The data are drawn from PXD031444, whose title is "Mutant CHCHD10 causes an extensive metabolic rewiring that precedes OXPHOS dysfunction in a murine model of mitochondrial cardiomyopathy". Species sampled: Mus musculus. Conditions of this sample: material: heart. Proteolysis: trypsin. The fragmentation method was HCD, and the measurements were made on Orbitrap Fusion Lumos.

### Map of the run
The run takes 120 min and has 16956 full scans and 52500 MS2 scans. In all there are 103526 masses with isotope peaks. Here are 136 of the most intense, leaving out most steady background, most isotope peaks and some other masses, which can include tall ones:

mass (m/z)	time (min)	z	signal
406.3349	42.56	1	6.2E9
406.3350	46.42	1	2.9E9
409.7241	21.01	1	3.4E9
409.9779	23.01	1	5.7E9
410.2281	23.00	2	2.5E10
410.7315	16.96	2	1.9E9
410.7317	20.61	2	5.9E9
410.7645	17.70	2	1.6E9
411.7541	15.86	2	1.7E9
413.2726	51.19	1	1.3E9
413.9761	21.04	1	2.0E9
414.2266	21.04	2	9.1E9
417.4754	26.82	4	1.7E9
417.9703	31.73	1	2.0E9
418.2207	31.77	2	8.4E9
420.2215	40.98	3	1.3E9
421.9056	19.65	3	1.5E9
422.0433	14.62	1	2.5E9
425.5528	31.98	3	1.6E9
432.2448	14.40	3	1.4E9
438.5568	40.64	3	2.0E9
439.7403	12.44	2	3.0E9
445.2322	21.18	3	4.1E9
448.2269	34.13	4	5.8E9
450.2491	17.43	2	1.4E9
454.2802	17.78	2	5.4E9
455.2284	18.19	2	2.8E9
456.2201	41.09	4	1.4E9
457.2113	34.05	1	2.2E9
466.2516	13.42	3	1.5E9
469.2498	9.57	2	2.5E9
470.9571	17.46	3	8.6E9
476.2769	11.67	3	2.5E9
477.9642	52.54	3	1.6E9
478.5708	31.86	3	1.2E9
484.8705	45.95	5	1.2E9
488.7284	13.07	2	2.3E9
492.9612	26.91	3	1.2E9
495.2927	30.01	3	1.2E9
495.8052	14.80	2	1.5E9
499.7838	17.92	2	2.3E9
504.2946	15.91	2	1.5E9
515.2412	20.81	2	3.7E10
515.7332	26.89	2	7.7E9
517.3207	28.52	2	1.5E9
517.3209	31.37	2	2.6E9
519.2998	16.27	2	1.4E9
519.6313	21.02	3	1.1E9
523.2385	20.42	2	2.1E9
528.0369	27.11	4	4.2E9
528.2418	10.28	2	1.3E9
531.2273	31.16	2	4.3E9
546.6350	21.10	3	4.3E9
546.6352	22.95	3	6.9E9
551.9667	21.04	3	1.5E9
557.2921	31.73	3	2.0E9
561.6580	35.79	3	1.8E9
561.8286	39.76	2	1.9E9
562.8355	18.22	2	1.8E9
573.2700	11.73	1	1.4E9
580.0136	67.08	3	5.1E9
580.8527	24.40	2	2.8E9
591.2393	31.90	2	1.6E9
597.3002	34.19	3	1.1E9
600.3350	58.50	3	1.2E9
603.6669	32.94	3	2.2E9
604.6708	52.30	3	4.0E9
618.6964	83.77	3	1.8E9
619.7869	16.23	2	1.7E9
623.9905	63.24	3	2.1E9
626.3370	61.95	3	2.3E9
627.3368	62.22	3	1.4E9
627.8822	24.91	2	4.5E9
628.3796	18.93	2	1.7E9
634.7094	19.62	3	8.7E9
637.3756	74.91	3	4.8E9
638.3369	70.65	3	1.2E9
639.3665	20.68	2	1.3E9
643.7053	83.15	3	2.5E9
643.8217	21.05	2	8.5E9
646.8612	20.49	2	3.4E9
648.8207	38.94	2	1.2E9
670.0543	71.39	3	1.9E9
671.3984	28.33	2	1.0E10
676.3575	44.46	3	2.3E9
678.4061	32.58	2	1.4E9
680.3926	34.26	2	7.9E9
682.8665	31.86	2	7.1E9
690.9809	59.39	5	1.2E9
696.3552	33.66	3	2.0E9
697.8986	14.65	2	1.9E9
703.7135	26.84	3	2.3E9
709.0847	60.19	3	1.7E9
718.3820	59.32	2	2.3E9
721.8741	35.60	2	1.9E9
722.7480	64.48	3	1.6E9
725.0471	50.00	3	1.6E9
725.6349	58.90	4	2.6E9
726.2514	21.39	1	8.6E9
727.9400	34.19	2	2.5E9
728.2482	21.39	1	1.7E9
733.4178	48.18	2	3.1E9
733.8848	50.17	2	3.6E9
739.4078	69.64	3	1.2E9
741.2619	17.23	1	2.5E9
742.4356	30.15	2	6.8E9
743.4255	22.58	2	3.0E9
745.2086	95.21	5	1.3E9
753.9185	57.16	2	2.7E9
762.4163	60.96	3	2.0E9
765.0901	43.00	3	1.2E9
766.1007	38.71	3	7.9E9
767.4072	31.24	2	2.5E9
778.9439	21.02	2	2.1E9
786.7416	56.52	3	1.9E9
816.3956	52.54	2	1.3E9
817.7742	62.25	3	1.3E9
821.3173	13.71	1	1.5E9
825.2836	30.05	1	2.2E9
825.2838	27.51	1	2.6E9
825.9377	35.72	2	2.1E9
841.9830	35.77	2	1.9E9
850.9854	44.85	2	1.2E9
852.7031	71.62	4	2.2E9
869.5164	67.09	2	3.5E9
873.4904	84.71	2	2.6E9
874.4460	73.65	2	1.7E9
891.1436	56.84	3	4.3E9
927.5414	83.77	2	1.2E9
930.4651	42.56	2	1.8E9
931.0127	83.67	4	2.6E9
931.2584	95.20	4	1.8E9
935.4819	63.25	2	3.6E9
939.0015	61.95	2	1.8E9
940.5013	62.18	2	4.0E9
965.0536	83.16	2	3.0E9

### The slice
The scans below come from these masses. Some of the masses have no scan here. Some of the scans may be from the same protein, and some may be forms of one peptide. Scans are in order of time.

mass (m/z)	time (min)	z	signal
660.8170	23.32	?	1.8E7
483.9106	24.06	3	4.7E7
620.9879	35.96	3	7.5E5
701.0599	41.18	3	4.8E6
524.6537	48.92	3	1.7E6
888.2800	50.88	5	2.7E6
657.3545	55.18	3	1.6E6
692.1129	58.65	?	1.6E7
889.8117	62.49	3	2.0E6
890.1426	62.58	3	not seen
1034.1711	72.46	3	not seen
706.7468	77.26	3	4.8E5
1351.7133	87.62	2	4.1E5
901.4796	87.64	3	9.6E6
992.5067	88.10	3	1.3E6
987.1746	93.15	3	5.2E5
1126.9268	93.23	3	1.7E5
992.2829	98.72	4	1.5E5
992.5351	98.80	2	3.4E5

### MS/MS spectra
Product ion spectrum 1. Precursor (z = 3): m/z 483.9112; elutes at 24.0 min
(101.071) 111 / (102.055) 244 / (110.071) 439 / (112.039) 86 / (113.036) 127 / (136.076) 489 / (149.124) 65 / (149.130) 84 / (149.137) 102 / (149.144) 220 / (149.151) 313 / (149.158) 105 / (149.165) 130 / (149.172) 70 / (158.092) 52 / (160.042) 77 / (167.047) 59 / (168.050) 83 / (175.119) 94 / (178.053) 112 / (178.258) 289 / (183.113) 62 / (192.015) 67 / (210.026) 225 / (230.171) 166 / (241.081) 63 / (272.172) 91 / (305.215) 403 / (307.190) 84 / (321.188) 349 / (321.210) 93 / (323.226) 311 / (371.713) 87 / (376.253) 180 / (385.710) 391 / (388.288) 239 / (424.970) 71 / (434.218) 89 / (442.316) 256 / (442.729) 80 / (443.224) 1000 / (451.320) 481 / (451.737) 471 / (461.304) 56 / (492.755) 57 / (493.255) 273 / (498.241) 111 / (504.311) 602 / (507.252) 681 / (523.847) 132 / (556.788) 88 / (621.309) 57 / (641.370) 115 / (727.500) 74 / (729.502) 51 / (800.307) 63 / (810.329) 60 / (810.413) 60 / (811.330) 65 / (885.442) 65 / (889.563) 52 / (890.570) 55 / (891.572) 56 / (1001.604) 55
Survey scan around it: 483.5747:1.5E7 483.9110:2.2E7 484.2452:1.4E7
Matches: unidentified

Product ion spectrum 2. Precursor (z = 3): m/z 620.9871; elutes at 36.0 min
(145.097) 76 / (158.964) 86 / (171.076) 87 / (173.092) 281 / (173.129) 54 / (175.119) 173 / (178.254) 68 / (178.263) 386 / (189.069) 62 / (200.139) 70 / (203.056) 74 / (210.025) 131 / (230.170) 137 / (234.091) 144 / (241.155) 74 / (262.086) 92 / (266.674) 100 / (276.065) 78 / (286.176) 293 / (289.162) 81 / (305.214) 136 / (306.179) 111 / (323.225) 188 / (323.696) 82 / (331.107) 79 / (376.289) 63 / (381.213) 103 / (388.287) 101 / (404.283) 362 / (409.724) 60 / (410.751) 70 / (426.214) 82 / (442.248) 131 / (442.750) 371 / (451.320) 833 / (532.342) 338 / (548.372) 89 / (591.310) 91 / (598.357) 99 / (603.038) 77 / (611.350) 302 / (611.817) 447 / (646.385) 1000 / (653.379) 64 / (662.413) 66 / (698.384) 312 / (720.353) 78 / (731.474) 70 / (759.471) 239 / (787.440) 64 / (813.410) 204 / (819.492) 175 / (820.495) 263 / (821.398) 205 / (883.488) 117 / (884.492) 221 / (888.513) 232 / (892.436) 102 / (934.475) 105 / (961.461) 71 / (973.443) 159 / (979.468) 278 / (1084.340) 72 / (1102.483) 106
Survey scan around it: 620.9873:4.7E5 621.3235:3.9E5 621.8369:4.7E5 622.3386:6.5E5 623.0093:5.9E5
Matches:
1) [TMTpro]-VQNIEC[Carbamidomethyl]DSC[Carbamidomethyl]K[TMTpro] [high]
Assignments:
| m/z | ion |
|---|---|
| 451.320 | y1 |
| 611.350 | y2 |
| 306.179 | y2 2+ |
| 698.384 | y3 |
| 813.410 | y4 |
| 973.443 | y5 |
| 1102.483 | y6 |
| 404.283 | b1 |
| 532.342 | b2 |
| 646.385 | b3 |
| 759.471 | b4 |
| 888.513 | b5 |
| 376.289 | a1 |
| 731.474 | a4 |
| 305.214 | cleaved tag |

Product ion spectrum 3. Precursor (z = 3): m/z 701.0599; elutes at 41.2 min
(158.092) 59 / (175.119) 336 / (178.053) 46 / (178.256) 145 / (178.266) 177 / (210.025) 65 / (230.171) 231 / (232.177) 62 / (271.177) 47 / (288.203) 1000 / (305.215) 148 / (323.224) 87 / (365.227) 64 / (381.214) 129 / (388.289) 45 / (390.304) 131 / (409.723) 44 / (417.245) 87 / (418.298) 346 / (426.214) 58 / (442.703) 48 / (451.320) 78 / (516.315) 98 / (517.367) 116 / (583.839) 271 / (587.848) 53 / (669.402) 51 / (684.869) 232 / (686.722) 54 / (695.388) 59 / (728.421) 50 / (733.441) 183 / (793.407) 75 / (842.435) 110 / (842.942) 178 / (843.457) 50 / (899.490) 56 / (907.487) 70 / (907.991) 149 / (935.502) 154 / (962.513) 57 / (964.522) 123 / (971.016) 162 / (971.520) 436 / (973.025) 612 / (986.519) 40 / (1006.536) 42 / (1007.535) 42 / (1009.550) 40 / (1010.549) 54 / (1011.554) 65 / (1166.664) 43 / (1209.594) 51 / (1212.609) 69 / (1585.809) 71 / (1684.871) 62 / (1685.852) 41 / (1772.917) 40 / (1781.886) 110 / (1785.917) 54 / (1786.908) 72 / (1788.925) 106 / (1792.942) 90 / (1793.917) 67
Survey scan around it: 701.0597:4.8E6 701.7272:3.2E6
Matches:
1) [TMTpro]-IVTDSDSK[TMTpro]TEELR [high]
Assignments:
| m/z | ion |
|---|---|
| 175.119 | y1 |
| 288.203 | y2 |
| 417.245 | y3 |
| 1166.664 | y7 |
| 583.839 | y7 2+ |
| 684.869 | y9 2+ |
| 842.435 | y12 2+ |
| 418.298 | b1 |
| 517.367 | b2 |
| 733.441 | b4 |
| 935.502 | b6 |
| 907.487 | b11 2+ |
| 158.092 | y1-NH3 |
| 271.177 | y2-NH3 |
| 390.304 | a1 |
| 695.388 | parent-NH3 3+ |
| 305.215 | cleaved tag |
| 842.942 | y12 2+ iso1 |
| 907.991 | b11 2+ iso1 |

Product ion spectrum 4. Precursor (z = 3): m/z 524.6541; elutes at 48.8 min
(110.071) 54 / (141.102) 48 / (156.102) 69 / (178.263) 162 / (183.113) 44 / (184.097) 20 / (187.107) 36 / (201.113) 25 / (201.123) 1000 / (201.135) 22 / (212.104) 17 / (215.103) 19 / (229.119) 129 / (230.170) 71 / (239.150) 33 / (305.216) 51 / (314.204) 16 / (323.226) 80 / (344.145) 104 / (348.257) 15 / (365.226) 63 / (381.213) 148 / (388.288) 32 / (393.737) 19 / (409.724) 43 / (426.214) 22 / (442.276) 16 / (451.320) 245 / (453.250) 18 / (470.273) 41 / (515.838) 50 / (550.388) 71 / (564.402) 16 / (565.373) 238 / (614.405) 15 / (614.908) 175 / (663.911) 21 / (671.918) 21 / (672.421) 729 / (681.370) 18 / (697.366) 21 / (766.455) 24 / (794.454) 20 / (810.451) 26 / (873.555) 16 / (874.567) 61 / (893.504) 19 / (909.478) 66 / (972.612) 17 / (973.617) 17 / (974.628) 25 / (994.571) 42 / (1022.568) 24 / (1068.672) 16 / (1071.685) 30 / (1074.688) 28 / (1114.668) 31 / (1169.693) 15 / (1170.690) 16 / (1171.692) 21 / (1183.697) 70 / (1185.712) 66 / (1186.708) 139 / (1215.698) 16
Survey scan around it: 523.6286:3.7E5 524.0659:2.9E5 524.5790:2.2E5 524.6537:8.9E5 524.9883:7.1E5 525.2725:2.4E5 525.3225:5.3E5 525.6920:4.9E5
Matches:
1) DIDVVRPNIVK[TMTpro] [high]
Assignments:
| m/z | ion |
|---|---|
| 451.320 | y1 |
| 550.388 | y2 |
| 874.567 | y5 |
| 515.838 | y6 2+ |
| 565.373 | y7 2+ |
| 614.908 | y8 2+ |
| 672.421 | y9 2+ |
| 229.119 | b2 |
| 344.145 | b3 |
| 909.478 | b8 |
| 1022.568 | b9 |
| 663.911 | y9-NH3 2+ |
| 201.123 | a2 |
| 994.571 | a9 |
| 187.107 | DV-CO internal |
| 212.104 | PN internal |
| 215.103 | DV internal |
| 470.273 | DVVR internal |
| 305.216 | cleaved tag |

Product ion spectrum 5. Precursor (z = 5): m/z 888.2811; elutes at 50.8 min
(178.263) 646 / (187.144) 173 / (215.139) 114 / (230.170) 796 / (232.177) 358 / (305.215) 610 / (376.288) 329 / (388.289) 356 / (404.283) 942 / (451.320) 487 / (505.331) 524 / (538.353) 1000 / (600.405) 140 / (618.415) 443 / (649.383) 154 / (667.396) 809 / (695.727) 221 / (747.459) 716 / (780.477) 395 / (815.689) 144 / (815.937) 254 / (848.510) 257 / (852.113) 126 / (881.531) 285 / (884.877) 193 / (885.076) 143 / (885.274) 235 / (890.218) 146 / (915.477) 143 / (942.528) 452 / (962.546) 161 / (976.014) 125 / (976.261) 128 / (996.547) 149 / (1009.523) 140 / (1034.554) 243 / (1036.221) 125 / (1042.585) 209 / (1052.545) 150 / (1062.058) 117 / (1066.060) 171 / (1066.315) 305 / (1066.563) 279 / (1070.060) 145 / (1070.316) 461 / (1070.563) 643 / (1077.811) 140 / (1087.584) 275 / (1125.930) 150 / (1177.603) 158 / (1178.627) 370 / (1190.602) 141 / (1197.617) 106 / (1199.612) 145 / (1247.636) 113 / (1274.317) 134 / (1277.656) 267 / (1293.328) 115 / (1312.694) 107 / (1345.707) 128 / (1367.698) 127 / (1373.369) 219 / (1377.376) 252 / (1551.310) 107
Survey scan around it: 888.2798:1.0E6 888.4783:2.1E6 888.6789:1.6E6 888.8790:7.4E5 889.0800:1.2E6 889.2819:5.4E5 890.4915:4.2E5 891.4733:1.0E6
Matches:
1) [TMTpro]-VTLETNTDC[Carbamidomethyl]LK[TMTpro]PEEDRNK[TMTpro]ENQETLESK[TMTpro] [high]
Assignments:
| m/z | ion |
|---|---|
| 451.320 | y1 |
| 538.353 | y2 |
| 667.396 | y3 |
| 780.477 | y4 |
| 881.531 | y5 |
| 1042.585 | y12 2+ |
| 1277.656 | y16 2+ |
| 852.113 | y16 3+ |
| 404.283 | b1 |
| 505.331 | b2 |
| 618.415 | b3 |
| 747.459 | b4 |
| 848.510 | b5 |
| 962.546 | b6 |
| 1178.627 | b8 |
| 942.528 | b11 2+ |
| 1177.603 | b15 2+ |
| 1312.694 | b17 2+ |
| 649.383 | y3-H2O |
| 600.405 | b3-H2O |
| 376.288 | a1 |
| 884.877 | parent-NH3 5+ |
| 187.144 | TL-CO internal |
| 215.139 | TL internal |
| 305.215 | cleaved tag |
| 885.076 | parent-NH3 5+ iso1 |
| 885.274 | parent-NH3 5+ iso2 |

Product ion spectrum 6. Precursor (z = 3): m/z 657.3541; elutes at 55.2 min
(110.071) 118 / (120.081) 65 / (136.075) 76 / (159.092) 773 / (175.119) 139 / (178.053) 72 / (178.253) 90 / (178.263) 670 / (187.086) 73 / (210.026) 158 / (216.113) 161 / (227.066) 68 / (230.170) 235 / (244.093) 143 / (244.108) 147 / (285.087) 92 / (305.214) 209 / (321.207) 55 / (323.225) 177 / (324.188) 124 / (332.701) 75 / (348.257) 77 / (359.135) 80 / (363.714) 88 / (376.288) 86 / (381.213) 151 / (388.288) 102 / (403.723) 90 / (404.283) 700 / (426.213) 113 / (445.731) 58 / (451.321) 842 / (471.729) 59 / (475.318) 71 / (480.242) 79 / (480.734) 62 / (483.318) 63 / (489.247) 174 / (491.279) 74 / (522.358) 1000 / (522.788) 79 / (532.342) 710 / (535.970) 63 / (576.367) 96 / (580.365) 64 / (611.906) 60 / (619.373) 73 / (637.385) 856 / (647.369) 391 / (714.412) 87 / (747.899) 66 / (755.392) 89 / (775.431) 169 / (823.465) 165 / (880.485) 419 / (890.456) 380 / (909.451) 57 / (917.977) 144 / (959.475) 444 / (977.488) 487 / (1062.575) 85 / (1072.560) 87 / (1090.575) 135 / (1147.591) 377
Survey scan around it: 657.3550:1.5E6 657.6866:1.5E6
Matches:
1) [TMTpro]-VQN[Deamidated]QDSLGWDAK[TMTpro] [high]
Assignments:
| m/z | ion |
|---|---|
| 451.321 | y1 |
| 522.358 | y2 |
| 637.385 | y3 |
| 823.465 | y4 |
| 880.485 | y5 |
| 480.242 | y10 3+ |
| 404.283 | b1 |
| 532.342 | b2 |
| 647.369 | b3 |
| 775.431 | b4 |
| 890.456 | b5 |
| 977.488 | b6 |
| 1090.575 | b7 |
| 1147.591 | b8 |
| 403.723 | y4-NH3 2+ |
| 959.475 | b6-H2O |
| 1072.560 | b7-H2O |
| 376.288 | a1 |
| 619.373 | a3 |
| 1062.575 | a7 |
| 216.113 | GW-CO internal |
| 244.093 | QN[Deamidated] internal |
| 244.108 | GW internal |
| 359.135 | GWD internal |
| 159.092 | imm. W |
| 305.214 | cleaved tag |

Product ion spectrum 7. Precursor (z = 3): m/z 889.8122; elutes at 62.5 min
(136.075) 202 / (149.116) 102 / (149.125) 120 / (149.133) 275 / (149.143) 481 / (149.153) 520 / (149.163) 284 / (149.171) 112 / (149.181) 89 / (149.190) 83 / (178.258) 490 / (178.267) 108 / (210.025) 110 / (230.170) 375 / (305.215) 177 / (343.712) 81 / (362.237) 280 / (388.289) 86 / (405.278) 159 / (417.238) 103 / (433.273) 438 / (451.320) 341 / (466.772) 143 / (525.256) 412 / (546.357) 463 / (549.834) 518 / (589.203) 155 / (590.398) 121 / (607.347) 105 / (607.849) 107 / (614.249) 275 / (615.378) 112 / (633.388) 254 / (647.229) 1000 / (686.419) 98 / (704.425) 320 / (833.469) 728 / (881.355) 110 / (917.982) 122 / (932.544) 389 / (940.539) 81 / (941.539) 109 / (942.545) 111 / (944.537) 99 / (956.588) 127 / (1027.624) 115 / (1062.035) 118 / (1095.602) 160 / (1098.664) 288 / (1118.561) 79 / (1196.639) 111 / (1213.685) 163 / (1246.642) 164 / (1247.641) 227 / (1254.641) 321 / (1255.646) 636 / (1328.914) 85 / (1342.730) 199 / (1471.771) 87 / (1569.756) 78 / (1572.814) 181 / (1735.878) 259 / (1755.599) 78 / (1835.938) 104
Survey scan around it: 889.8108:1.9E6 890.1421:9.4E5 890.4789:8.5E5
Matches:
1) [TMTpro]-GAISAEVYTEEDAASYVRK[TMTpro] [high]
Assignments:
| m/z | ion |
|---|---|
| 451.320 | y1 |
| 956.588 | y5 |
| 1027.624 | y6 |
| 1098.664 | y7 |
| 549.834 | y7 2+ |
| 1213.685 | y8 |
| 607.347 | y8 2+ |
| 1342.730 | y9 |
| 1471.771 | y10 |
| 1572.814 | y11 |
| 1735.878 | y12 |
| 917.982 | y13 2+ |
| 362.237 | b1 |
| 433.273 | b2 |
| 546.357 | b3 |
| 633.388 | b4 |
| 704.425 | b5 |
| 833.469 | b6 |
| 932.544 | b7 |
| 1095.602 | b8 |
| 1196.639 | b9 |
| 1569.756 | b12 |
| 590.398 | y2-NH3 |
| 615.378 | b4-H2O |
| 686.419 | b5-H2O |
| 405.278 | a2 |
| 136.075 | imm. Y |
| 305.215 | cleaved tag |
| 607.849 | y8 2+ iso1 |

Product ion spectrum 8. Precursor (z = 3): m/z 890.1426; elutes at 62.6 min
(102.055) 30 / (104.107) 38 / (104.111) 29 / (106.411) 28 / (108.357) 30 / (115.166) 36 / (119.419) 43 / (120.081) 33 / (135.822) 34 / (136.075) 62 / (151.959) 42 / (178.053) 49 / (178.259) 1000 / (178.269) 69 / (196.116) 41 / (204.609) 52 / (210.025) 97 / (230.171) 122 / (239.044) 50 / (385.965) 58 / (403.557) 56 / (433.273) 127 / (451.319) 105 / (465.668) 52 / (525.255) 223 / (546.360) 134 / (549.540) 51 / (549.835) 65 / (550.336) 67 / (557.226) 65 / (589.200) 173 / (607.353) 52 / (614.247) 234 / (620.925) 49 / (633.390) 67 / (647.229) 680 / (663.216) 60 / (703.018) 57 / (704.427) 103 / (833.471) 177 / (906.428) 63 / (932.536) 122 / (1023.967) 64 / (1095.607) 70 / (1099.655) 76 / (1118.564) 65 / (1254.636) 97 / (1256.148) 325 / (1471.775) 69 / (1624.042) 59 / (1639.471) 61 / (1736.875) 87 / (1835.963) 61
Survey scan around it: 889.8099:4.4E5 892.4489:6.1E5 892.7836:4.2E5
Matches:
1) [TMTpro]-GAISAEVYTEEDAASYVRK[TMTpro] isolated at M+1 [high]
Assignments:
| m/z | ion |
|---|---|
| 451.319 | y1 |
| 549.835 | y7 2+ |
| 607.353 | y8 2+ |
| 1471.775 | y10 |
| 433.273 | b2 |
| 546.360 | b3 |
| 633.390 | b4 |
| 704.427 | b5 |
| 833.471 | b6 |
| 932.536 | b7 |
| 1095.607 | b8 |
| 102.055 | imm. E |
| 136.075 | imm. Y |
| 550.336 | y7 2+ iso1 |

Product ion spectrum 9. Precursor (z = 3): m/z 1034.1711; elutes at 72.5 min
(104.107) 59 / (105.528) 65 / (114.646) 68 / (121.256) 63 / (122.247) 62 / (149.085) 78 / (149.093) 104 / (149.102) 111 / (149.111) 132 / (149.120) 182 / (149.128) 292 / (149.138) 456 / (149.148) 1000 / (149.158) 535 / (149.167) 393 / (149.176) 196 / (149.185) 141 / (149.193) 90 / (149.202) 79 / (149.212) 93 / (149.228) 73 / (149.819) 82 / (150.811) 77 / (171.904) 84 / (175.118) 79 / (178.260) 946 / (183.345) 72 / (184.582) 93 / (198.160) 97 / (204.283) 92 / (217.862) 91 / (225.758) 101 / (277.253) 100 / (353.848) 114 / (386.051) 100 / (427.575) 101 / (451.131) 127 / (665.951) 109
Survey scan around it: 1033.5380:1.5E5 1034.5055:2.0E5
Matches: no confident match

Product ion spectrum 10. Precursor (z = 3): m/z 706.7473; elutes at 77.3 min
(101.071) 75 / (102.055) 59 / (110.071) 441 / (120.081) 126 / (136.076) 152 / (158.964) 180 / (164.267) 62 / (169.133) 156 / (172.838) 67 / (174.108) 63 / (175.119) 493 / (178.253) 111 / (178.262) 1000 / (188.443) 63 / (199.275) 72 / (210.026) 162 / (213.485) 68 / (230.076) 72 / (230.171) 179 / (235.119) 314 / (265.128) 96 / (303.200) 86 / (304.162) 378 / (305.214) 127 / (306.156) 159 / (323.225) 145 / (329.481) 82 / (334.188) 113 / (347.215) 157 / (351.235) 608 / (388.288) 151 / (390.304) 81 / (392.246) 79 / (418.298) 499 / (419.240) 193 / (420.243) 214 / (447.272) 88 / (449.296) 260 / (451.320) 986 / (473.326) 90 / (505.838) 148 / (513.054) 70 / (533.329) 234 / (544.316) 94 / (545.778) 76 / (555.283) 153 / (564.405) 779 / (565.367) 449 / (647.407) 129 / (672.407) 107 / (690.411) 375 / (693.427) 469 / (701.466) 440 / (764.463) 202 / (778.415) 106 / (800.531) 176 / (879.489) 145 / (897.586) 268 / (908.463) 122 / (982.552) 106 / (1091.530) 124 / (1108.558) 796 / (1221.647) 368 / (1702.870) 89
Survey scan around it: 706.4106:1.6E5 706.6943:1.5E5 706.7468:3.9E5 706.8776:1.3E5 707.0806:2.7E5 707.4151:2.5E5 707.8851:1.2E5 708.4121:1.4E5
Matches:
1) [TMTpro]-LFQADNDLPVHLK[TMTpro] [high]
Assignments:
| m/z | ion |
|---|---|
| 451.320 | y1 |
| 564.405 | y2 |
| 701.466 | y3 |
| 351.235 | y3 2+ |
| 800.531 | y4 |
| 897.586 | y5 |
| 449.296 | y5 2+ |
| 505.838 | y6 2+ |
| 418.298 | b1 |
| 565.367 | b2 |
| 693.427 | b3 |
| 764.463 | b4 |
| 879.489 | b5 |
| 1108.558 | b7 |
| 1221.647 | b8 |
| 1091.530 | b7-NH3 |
| 390.304 | a1 |
| 230.076 | DN internal |
| 334.188 | PVH internal |
| 447.272 | LPVH internal |
| 101.071 | imm. Q |
| 110.071 | imm. H |
| 120.081 | imm. F |
| 305.214 | cleaved tag |

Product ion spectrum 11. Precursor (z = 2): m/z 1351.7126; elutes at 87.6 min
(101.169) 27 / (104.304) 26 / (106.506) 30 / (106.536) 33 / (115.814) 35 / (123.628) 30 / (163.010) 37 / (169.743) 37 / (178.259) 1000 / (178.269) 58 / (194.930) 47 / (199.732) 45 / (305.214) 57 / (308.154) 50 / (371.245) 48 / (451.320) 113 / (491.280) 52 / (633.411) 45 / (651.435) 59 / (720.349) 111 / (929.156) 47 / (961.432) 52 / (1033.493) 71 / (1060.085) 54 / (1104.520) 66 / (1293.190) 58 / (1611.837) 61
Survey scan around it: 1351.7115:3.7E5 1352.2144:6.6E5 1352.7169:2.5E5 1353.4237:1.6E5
Matches:
1) [TMTpro]-ADNDAGNAAIDSLLNYETVK[TMTpro] [fairly high]
Assignments:
| m/z | ion |
|---|---|
| 451.320 | y1 |
| 651.435 | y3 |
| 491.280 | b2 |
| 720.349 | b4 |
| 1033.493 | b8 |
| 1104.520 | b9 |
| 305.214 | cleaved tag |

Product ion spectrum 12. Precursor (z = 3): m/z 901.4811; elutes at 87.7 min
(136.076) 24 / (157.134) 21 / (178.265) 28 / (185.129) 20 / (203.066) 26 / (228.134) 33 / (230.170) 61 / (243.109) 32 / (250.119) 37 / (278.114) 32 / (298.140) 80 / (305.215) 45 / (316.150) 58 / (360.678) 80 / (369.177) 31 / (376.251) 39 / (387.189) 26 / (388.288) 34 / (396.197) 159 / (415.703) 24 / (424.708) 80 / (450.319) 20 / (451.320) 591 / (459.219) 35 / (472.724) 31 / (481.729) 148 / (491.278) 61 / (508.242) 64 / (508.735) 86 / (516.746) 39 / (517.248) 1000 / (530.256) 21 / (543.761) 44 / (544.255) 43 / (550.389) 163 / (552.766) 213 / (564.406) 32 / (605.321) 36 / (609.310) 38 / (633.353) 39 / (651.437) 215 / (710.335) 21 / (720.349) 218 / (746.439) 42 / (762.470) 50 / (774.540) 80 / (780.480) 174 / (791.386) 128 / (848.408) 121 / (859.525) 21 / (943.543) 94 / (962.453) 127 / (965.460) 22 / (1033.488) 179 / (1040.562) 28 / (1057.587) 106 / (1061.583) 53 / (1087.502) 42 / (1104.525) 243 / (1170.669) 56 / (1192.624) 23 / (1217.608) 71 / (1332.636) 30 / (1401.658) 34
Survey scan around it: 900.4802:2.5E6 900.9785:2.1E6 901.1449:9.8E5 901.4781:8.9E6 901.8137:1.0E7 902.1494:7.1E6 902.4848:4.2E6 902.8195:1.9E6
Same neutral mass as scan 11, at another charge and at about the same time. Recurring here: scan 11's b2, b4, b8, b9, y1 and y3.
Matches:
1) [TMTpro]-ADNDAGNAAIDSLLNYETVK[TMTpro] [high]
Assignments:
| m/z | ion |
|---|---|
| 451.320 | y1 |
| 550.389 | y2 |
| 651.437 | y3 |
| 780.480 | y4 |
| 943.543 | y5 |
| 1057.587 | y6 |
| 1170.669 | y7 |
| 376.251 | b1 |
| 491.278 | b2 |
| 605.321 | b3 |
| 720.349 | b4 |
| 791.386 | b5 |
| 848.408 | b6 |
| 962.453 | b7 |
| 1033.488 | b8 |
| 1104.525 | b9 |
| 1217.608 | b10 |
| 1332.636 | b11 |
| 762.470 | y4-H2O |
| 1040.562 | y6-NH3 |
| 1087.502 | b9-NH3 |
| 1401.658 | b12-H2O |
| 157.134 | AI-CO internal |
| 185.129 | AI internal |
| 203.066 | DS internal |
| 228.134 | LN internal |
| 243.109 | AGN internal |
| 250.119 | NY-CO internal |
| 278.114 | NY internal |
| 298.140 | IDS-H2O internal |
| 316.150 | IDS internal |
| 387.189 | AIDS internal |
| 136.076 | imm. Y |
| 305.215 | cleaved tag |

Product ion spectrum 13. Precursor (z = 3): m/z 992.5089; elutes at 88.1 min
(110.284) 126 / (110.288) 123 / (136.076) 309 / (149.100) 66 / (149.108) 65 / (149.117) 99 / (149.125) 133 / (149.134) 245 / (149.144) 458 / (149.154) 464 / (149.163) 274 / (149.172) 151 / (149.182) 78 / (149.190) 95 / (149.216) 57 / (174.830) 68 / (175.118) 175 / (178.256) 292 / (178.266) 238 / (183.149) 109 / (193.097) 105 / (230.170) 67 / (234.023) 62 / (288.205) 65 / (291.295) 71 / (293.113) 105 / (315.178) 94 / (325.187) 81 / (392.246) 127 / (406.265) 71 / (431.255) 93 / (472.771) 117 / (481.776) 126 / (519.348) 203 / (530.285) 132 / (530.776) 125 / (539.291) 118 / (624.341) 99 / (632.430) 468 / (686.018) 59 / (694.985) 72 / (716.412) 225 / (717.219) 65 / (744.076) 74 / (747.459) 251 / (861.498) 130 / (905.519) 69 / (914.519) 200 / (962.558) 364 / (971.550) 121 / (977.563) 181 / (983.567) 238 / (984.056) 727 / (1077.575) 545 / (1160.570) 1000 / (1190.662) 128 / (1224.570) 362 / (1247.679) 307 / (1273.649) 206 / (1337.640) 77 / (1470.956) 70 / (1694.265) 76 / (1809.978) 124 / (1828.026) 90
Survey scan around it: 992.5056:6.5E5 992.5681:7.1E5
Matches:
1) [TMTpro]-TIIDNTDLGYEVLPINTQYEGM[Oxidation]R [high]
Assignments:
| m/z | ion |
|---|---|
| 175.118 | y1 |
| 1224.570 | y10 |
| 1337.640 | y11 |
| 406.265 | b1 |
| 519.348 | b2 |
| 632.430 | b3 |
| 747.459 | b4 |
| 861.498 | b5 |
| 962.558 | b6 |
| 1077.575 | b7 |
| 1190.662 | b8 |
| 1247.679 | b9 |
| 315.178 | y3-CH4SO |
| 1160.570 | y10-CH4SO |
| 1273.649 | y11-CH4SO |
| 325.187 | PIN internal |
| 136.076 | imm. Y |

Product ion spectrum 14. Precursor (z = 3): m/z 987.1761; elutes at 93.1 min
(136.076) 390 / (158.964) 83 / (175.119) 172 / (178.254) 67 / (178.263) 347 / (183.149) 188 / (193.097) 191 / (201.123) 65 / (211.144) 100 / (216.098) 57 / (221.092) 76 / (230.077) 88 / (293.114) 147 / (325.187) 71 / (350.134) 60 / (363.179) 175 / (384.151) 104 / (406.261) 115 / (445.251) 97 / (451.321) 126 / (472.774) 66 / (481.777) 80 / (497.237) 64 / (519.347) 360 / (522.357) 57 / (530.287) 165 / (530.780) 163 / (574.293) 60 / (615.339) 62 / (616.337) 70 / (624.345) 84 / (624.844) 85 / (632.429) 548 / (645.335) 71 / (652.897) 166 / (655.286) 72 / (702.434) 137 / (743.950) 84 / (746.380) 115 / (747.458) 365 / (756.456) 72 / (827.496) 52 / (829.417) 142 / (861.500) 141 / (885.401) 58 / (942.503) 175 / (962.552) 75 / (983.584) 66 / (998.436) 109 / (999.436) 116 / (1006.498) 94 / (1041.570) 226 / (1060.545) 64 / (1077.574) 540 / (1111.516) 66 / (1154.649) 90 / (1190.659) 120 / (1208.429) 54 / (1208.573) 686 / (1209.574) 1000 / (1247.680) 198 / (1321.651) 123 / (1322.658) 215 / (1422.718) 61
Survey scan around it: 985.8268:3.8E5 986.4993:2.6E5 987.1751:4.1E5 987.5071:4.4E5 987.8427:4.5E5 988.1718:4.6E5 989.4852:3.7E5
Relative to scan 13, the neutral mass is about 16.00 Da lighter. The peaks in common include that scan's b3, b4, b5, b6, b7, b8, b9 and y1. Shifted by that mass: that scan's y10 to 1208.573, y11 to 1321.651.
Matches:
1) [TMTpro]-TIIDNTDLGYEVLPINTQYEGMR [high]
Assignments:
| m/z | ion |
|---|---|
| 175.119 | y1 |
| 363.179 | y3 |
| 655.286 | y5 |
| 998.436 | y8 |
| 1111.516 | y9 |
| 1208.573 | y10 |
| 1321.651 | y11 |
| 406.261 | b1 |
| 519.347 | b2 |
| 632.429 | b3 |
| 747.458 | b4 |
| 861.500 | b5 |
| 962.552 | b6 |
| 1077.574 | b7 |
| 1190.659 | b8 |
| 1247.680 | b9 |
| 1060.545 | b7-NH3 |
| 183.149 | LP-CO internal |
| 193.097 | GY-CO internal |
| 211.144 | LP internal |
| 216.098 | NT internal |
| 221.092 | GY internal |
| 230.077 | DN internal |
| 293.114 | YE internal |
| 325.187 | PIN internal |
| 350.134 | GYE internal |
| 136.076 | imm. Y |
| 999.436 | y8 iso1 |
| 1209.574 | y10 iso1 |

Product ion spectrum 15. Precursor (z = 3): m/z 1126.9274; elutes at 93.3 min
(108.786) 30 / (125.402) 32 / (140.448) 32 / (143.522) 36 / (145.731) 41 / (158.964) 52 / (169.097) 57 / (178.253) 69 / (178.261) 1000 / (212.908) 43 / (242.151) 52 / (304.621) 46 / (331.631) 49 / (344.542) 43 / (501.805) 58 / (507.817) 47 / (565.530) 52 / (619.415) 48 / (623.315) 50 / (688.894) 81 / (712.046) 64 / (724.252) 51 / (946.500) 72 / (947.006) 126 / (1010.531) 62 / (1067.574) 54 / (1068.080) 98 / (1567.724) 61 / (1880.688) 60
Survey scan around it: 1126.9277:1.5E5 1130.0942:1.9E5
Matches: no peptide assigned

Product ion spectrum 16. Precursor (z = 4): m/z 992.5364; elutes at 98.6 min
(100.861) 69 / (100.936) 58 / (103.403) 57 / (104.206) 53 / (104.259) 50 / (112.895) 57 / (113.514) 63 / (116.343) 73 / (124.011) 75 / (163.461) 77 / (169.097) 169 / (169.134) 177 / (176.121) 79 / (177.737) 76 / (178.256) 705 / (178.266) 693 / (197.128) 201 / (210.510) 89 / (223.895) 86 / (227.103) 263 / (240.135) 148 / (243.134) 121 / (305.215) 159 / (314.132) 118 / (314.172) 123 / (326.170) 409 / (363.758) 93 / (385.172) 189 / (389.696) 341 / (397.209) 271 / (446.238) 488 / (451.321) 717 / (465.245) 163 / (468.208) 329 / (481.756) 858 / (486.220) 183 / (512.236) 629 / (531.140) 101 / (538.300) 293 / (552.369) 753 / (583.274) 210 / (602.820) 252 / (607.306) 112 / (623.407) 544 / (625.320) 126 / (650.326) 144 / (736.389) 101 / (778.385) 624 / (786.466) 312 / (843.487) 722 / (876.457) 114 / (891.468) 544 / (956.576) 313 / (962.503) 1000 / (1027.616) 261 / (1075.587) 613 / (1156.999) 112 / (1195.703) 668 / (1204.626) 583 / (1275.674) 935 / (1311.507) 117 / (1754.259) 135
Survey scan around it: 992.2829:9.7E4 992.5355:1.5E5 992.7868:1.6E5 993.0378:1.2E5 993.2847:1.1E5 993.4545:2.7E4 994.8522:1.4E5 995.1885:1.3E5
Matches:
1) [TMTpro]-C[Carbamidomethyl]GQQLAIEAPVEADLVSTVPESATPAALGYATK[TMTpro] isolated at M+1 [high]
Assignments:
| m/z | ion |
|---|---|
| 451.321 | y1 |
| 552.369 | y2 |
| 623.407 | y3 |
| 786.466 | y4 |
| 843.487 | y5 |
| 956.576 | y6 |
| 1027.616 | y7 |
| 1195.703 | y9 |
| 465.245 | b1 |
| 650.326 | b3 |
| 778.385 | b4 |
| 891.468 | b5 |
| 962.503 | b6 |
| 1075.587 | b7 |
| 1204.626 | b8 |
| 1275.674 | b9 |
| 169.097 | AP internal |
| 169.134 | PV-CO internal |
| 197.128 | PV internal |
| 227.103 | PE internal |
| 240.135 | PAA internal |
| 243.134 | IE internal |
| 314.132 | PES internal |
| 314.172 | AIE internal |
| 326.170 | PVE internal |
| 385.172 | PESA internal |
| 397.209 | EAPV internal |
| 486.220 | PESAT internal |
| 512.236 | PVEAD internal |
| 583.274 | PESATP internal |
| 625.320 | PVEADL internal |
| 305.215 | cleaved tag |

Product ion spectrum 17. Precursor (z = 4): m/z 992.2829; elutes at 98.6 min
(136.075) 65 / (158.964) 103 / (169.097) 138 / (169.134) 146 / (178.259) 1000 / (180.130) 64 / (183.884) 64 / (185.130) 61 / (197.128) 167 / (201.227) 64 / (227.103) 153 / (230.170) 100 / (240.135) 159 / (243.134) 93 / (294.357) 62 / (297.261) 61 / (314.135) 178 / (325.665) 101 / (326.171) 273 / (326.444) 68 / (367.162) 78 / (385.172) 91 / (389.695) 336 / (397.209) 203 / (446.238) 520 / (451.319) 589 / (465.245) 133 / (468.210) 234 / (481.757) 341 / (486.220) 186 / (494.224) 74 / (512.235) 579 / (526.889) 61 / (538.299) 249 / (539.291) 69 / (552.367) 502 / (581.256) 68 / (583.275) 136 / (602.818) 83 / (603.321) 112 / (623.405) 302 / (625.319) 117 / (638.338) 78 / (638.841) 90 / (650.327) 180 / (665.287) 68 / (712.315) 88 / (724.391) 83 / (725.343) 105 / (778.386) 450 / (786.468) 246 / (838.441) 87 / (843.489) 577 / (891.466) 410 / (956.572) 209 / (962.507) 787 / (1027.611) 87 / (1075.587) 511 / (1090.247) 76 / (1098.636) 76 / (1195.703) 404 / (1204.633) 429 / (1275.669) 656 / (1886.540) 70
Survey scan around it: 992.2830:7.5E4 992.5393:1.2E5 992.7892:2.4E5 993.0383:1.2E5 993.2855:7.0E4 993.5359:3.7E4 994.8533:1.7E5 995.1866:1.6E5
Matches:
1) [TMTpro]-C[Carbamidomethyl]GQQLAIEAPVEADLVSTVPESATPAALGYATK[TMTpro] [high]
Assignments:
| m/z | ion |
|---|---|
| 451.319 | y1 |
| 552.367 | y2 |
| 623.405 | y3 |
| 786.468 | y4 |
| 843.489 | y5 |
| 956.572 | y6 |
| 1027.611 | y7 |
| 1195.703 | y9 |
| 465.245 | b1 |
| 650.327 | b3 |
| 778.386 | b4 |
| 891.466 | b5 |
| 962.507 | b6 |
| 1075.587 | b7 |
| 1204.633 | b8 |
| 1275.669 | b9 |
| 169.097 | AP internal |
| 169.134 | PV-CO internal |
| 185.130 | LA internal |
| 197.128 | PV internal |
| 227.103 | PE internal |
| 240.135 | PAA internal |
| 243.134 | IE internal |
| 314.135 | PES internal |
| 326.171 | PVE internal |
| 385.172 | PESA internal |
| 397.209 | EAPV internal |
| 486.220 | PESAT internal |
| 512.235 | PVEAD internal |
| 583.275 | PESATP internal |
| 625.319 | PVEADL internal |
| 136.075 | imm. Y |

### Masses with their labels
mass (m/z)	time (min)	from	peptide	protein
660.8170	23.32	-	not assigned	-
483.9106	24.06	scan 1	not assigned	-
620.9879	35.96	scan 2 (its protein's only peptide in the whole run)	[TMTpro]-VQNIEC[Carbamidomethyl]DSC[Carbamidomethyl]K[TMTpro]	Fam185a (rests on one peptide)
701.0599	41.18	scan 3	[TMTpro]-IVTDSDSK[TMTpro]TEELR	Slk
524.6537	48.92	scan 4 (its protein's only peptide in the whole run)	DIDVVRPNIVK[TMTpro]	Mrps6 (rests on one peptide)
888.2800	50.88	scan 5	[TMTpro]-VTLETNTDC[Carbamidomethyl]LK[TMTpro]PEEDRNK[TMTpro]ENQETLESK[TMTpro]	Slk
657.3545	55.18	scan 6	[TMTpro]-VQN[Deamidated]QDSLGWDAK[TMTpro]	Abcb7
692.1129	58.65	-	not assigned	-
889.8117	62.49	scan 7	[TMTpro]-GAISAEVYTEEDAASYVRK[TMTpro]	Prkar1a
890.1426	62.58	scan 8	[TMTpro]-GAISAEVYTEEDAASYVRK[TMTpro] isolated at M+1	Prkar1a
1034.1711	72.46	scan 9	not assigned	-
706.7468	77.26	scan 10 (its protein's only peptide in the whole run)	[TMTpro]-LFQADNDLPVHLK[TMTpro]	Cox7a1 (rests on one peptide)
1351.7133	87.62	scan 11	[TMTpro]-ADNDAGNAAIDSLLNYETVK[TMTpro]	Abcb7
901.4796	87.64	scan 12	[TMTpro]-ADNDAGNAAIDSLLNYETVK[TMTpro]	Abcb7
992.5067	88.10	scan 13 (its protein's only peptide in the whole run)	[TMTpro]-TIIDNTDLGYEVLPINTQYEGM[Oxidation]R	Slc25a46 (rests on one peptide)
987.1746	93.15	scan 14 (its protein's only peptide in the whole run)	[TMTpro]-TIIDNTDLGYEVLPINTQYEGMR	Slc25a46 (rests on one peptide)
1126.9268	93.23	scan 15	not assigned	-
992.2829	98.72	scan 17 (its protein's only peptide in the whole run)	[TMTpro]-C[Carbamidomethyl]GQQLAIEAPVEADLVSTVPESATPAALGYATK[TMTpro]	Ppat (rests on one peptide)
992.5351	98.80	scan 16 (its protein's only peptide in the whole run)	[TMTpro]-C[Carbamidomethyl]GQQLAIEAPVEADLVSTVPESATPAALGYATK[TMTpro] isolated at M+1	Ppat (rests on one peptide)

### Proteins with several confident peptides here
- Scans 3 and 5: 2 peptides of STE20-like serine/threonine-protein kinase (Slk, O54988). These scans cover residues 454-480 and 810-822 of its 1233 residues.
- Scans 6, 11 and 12: 2 peptides of Iron-sulfur clusters transporter ABCB7, mitochondrial (Abcb7, Q61102). These scans cover residues 325-344 and 712-723 of its 752 residues.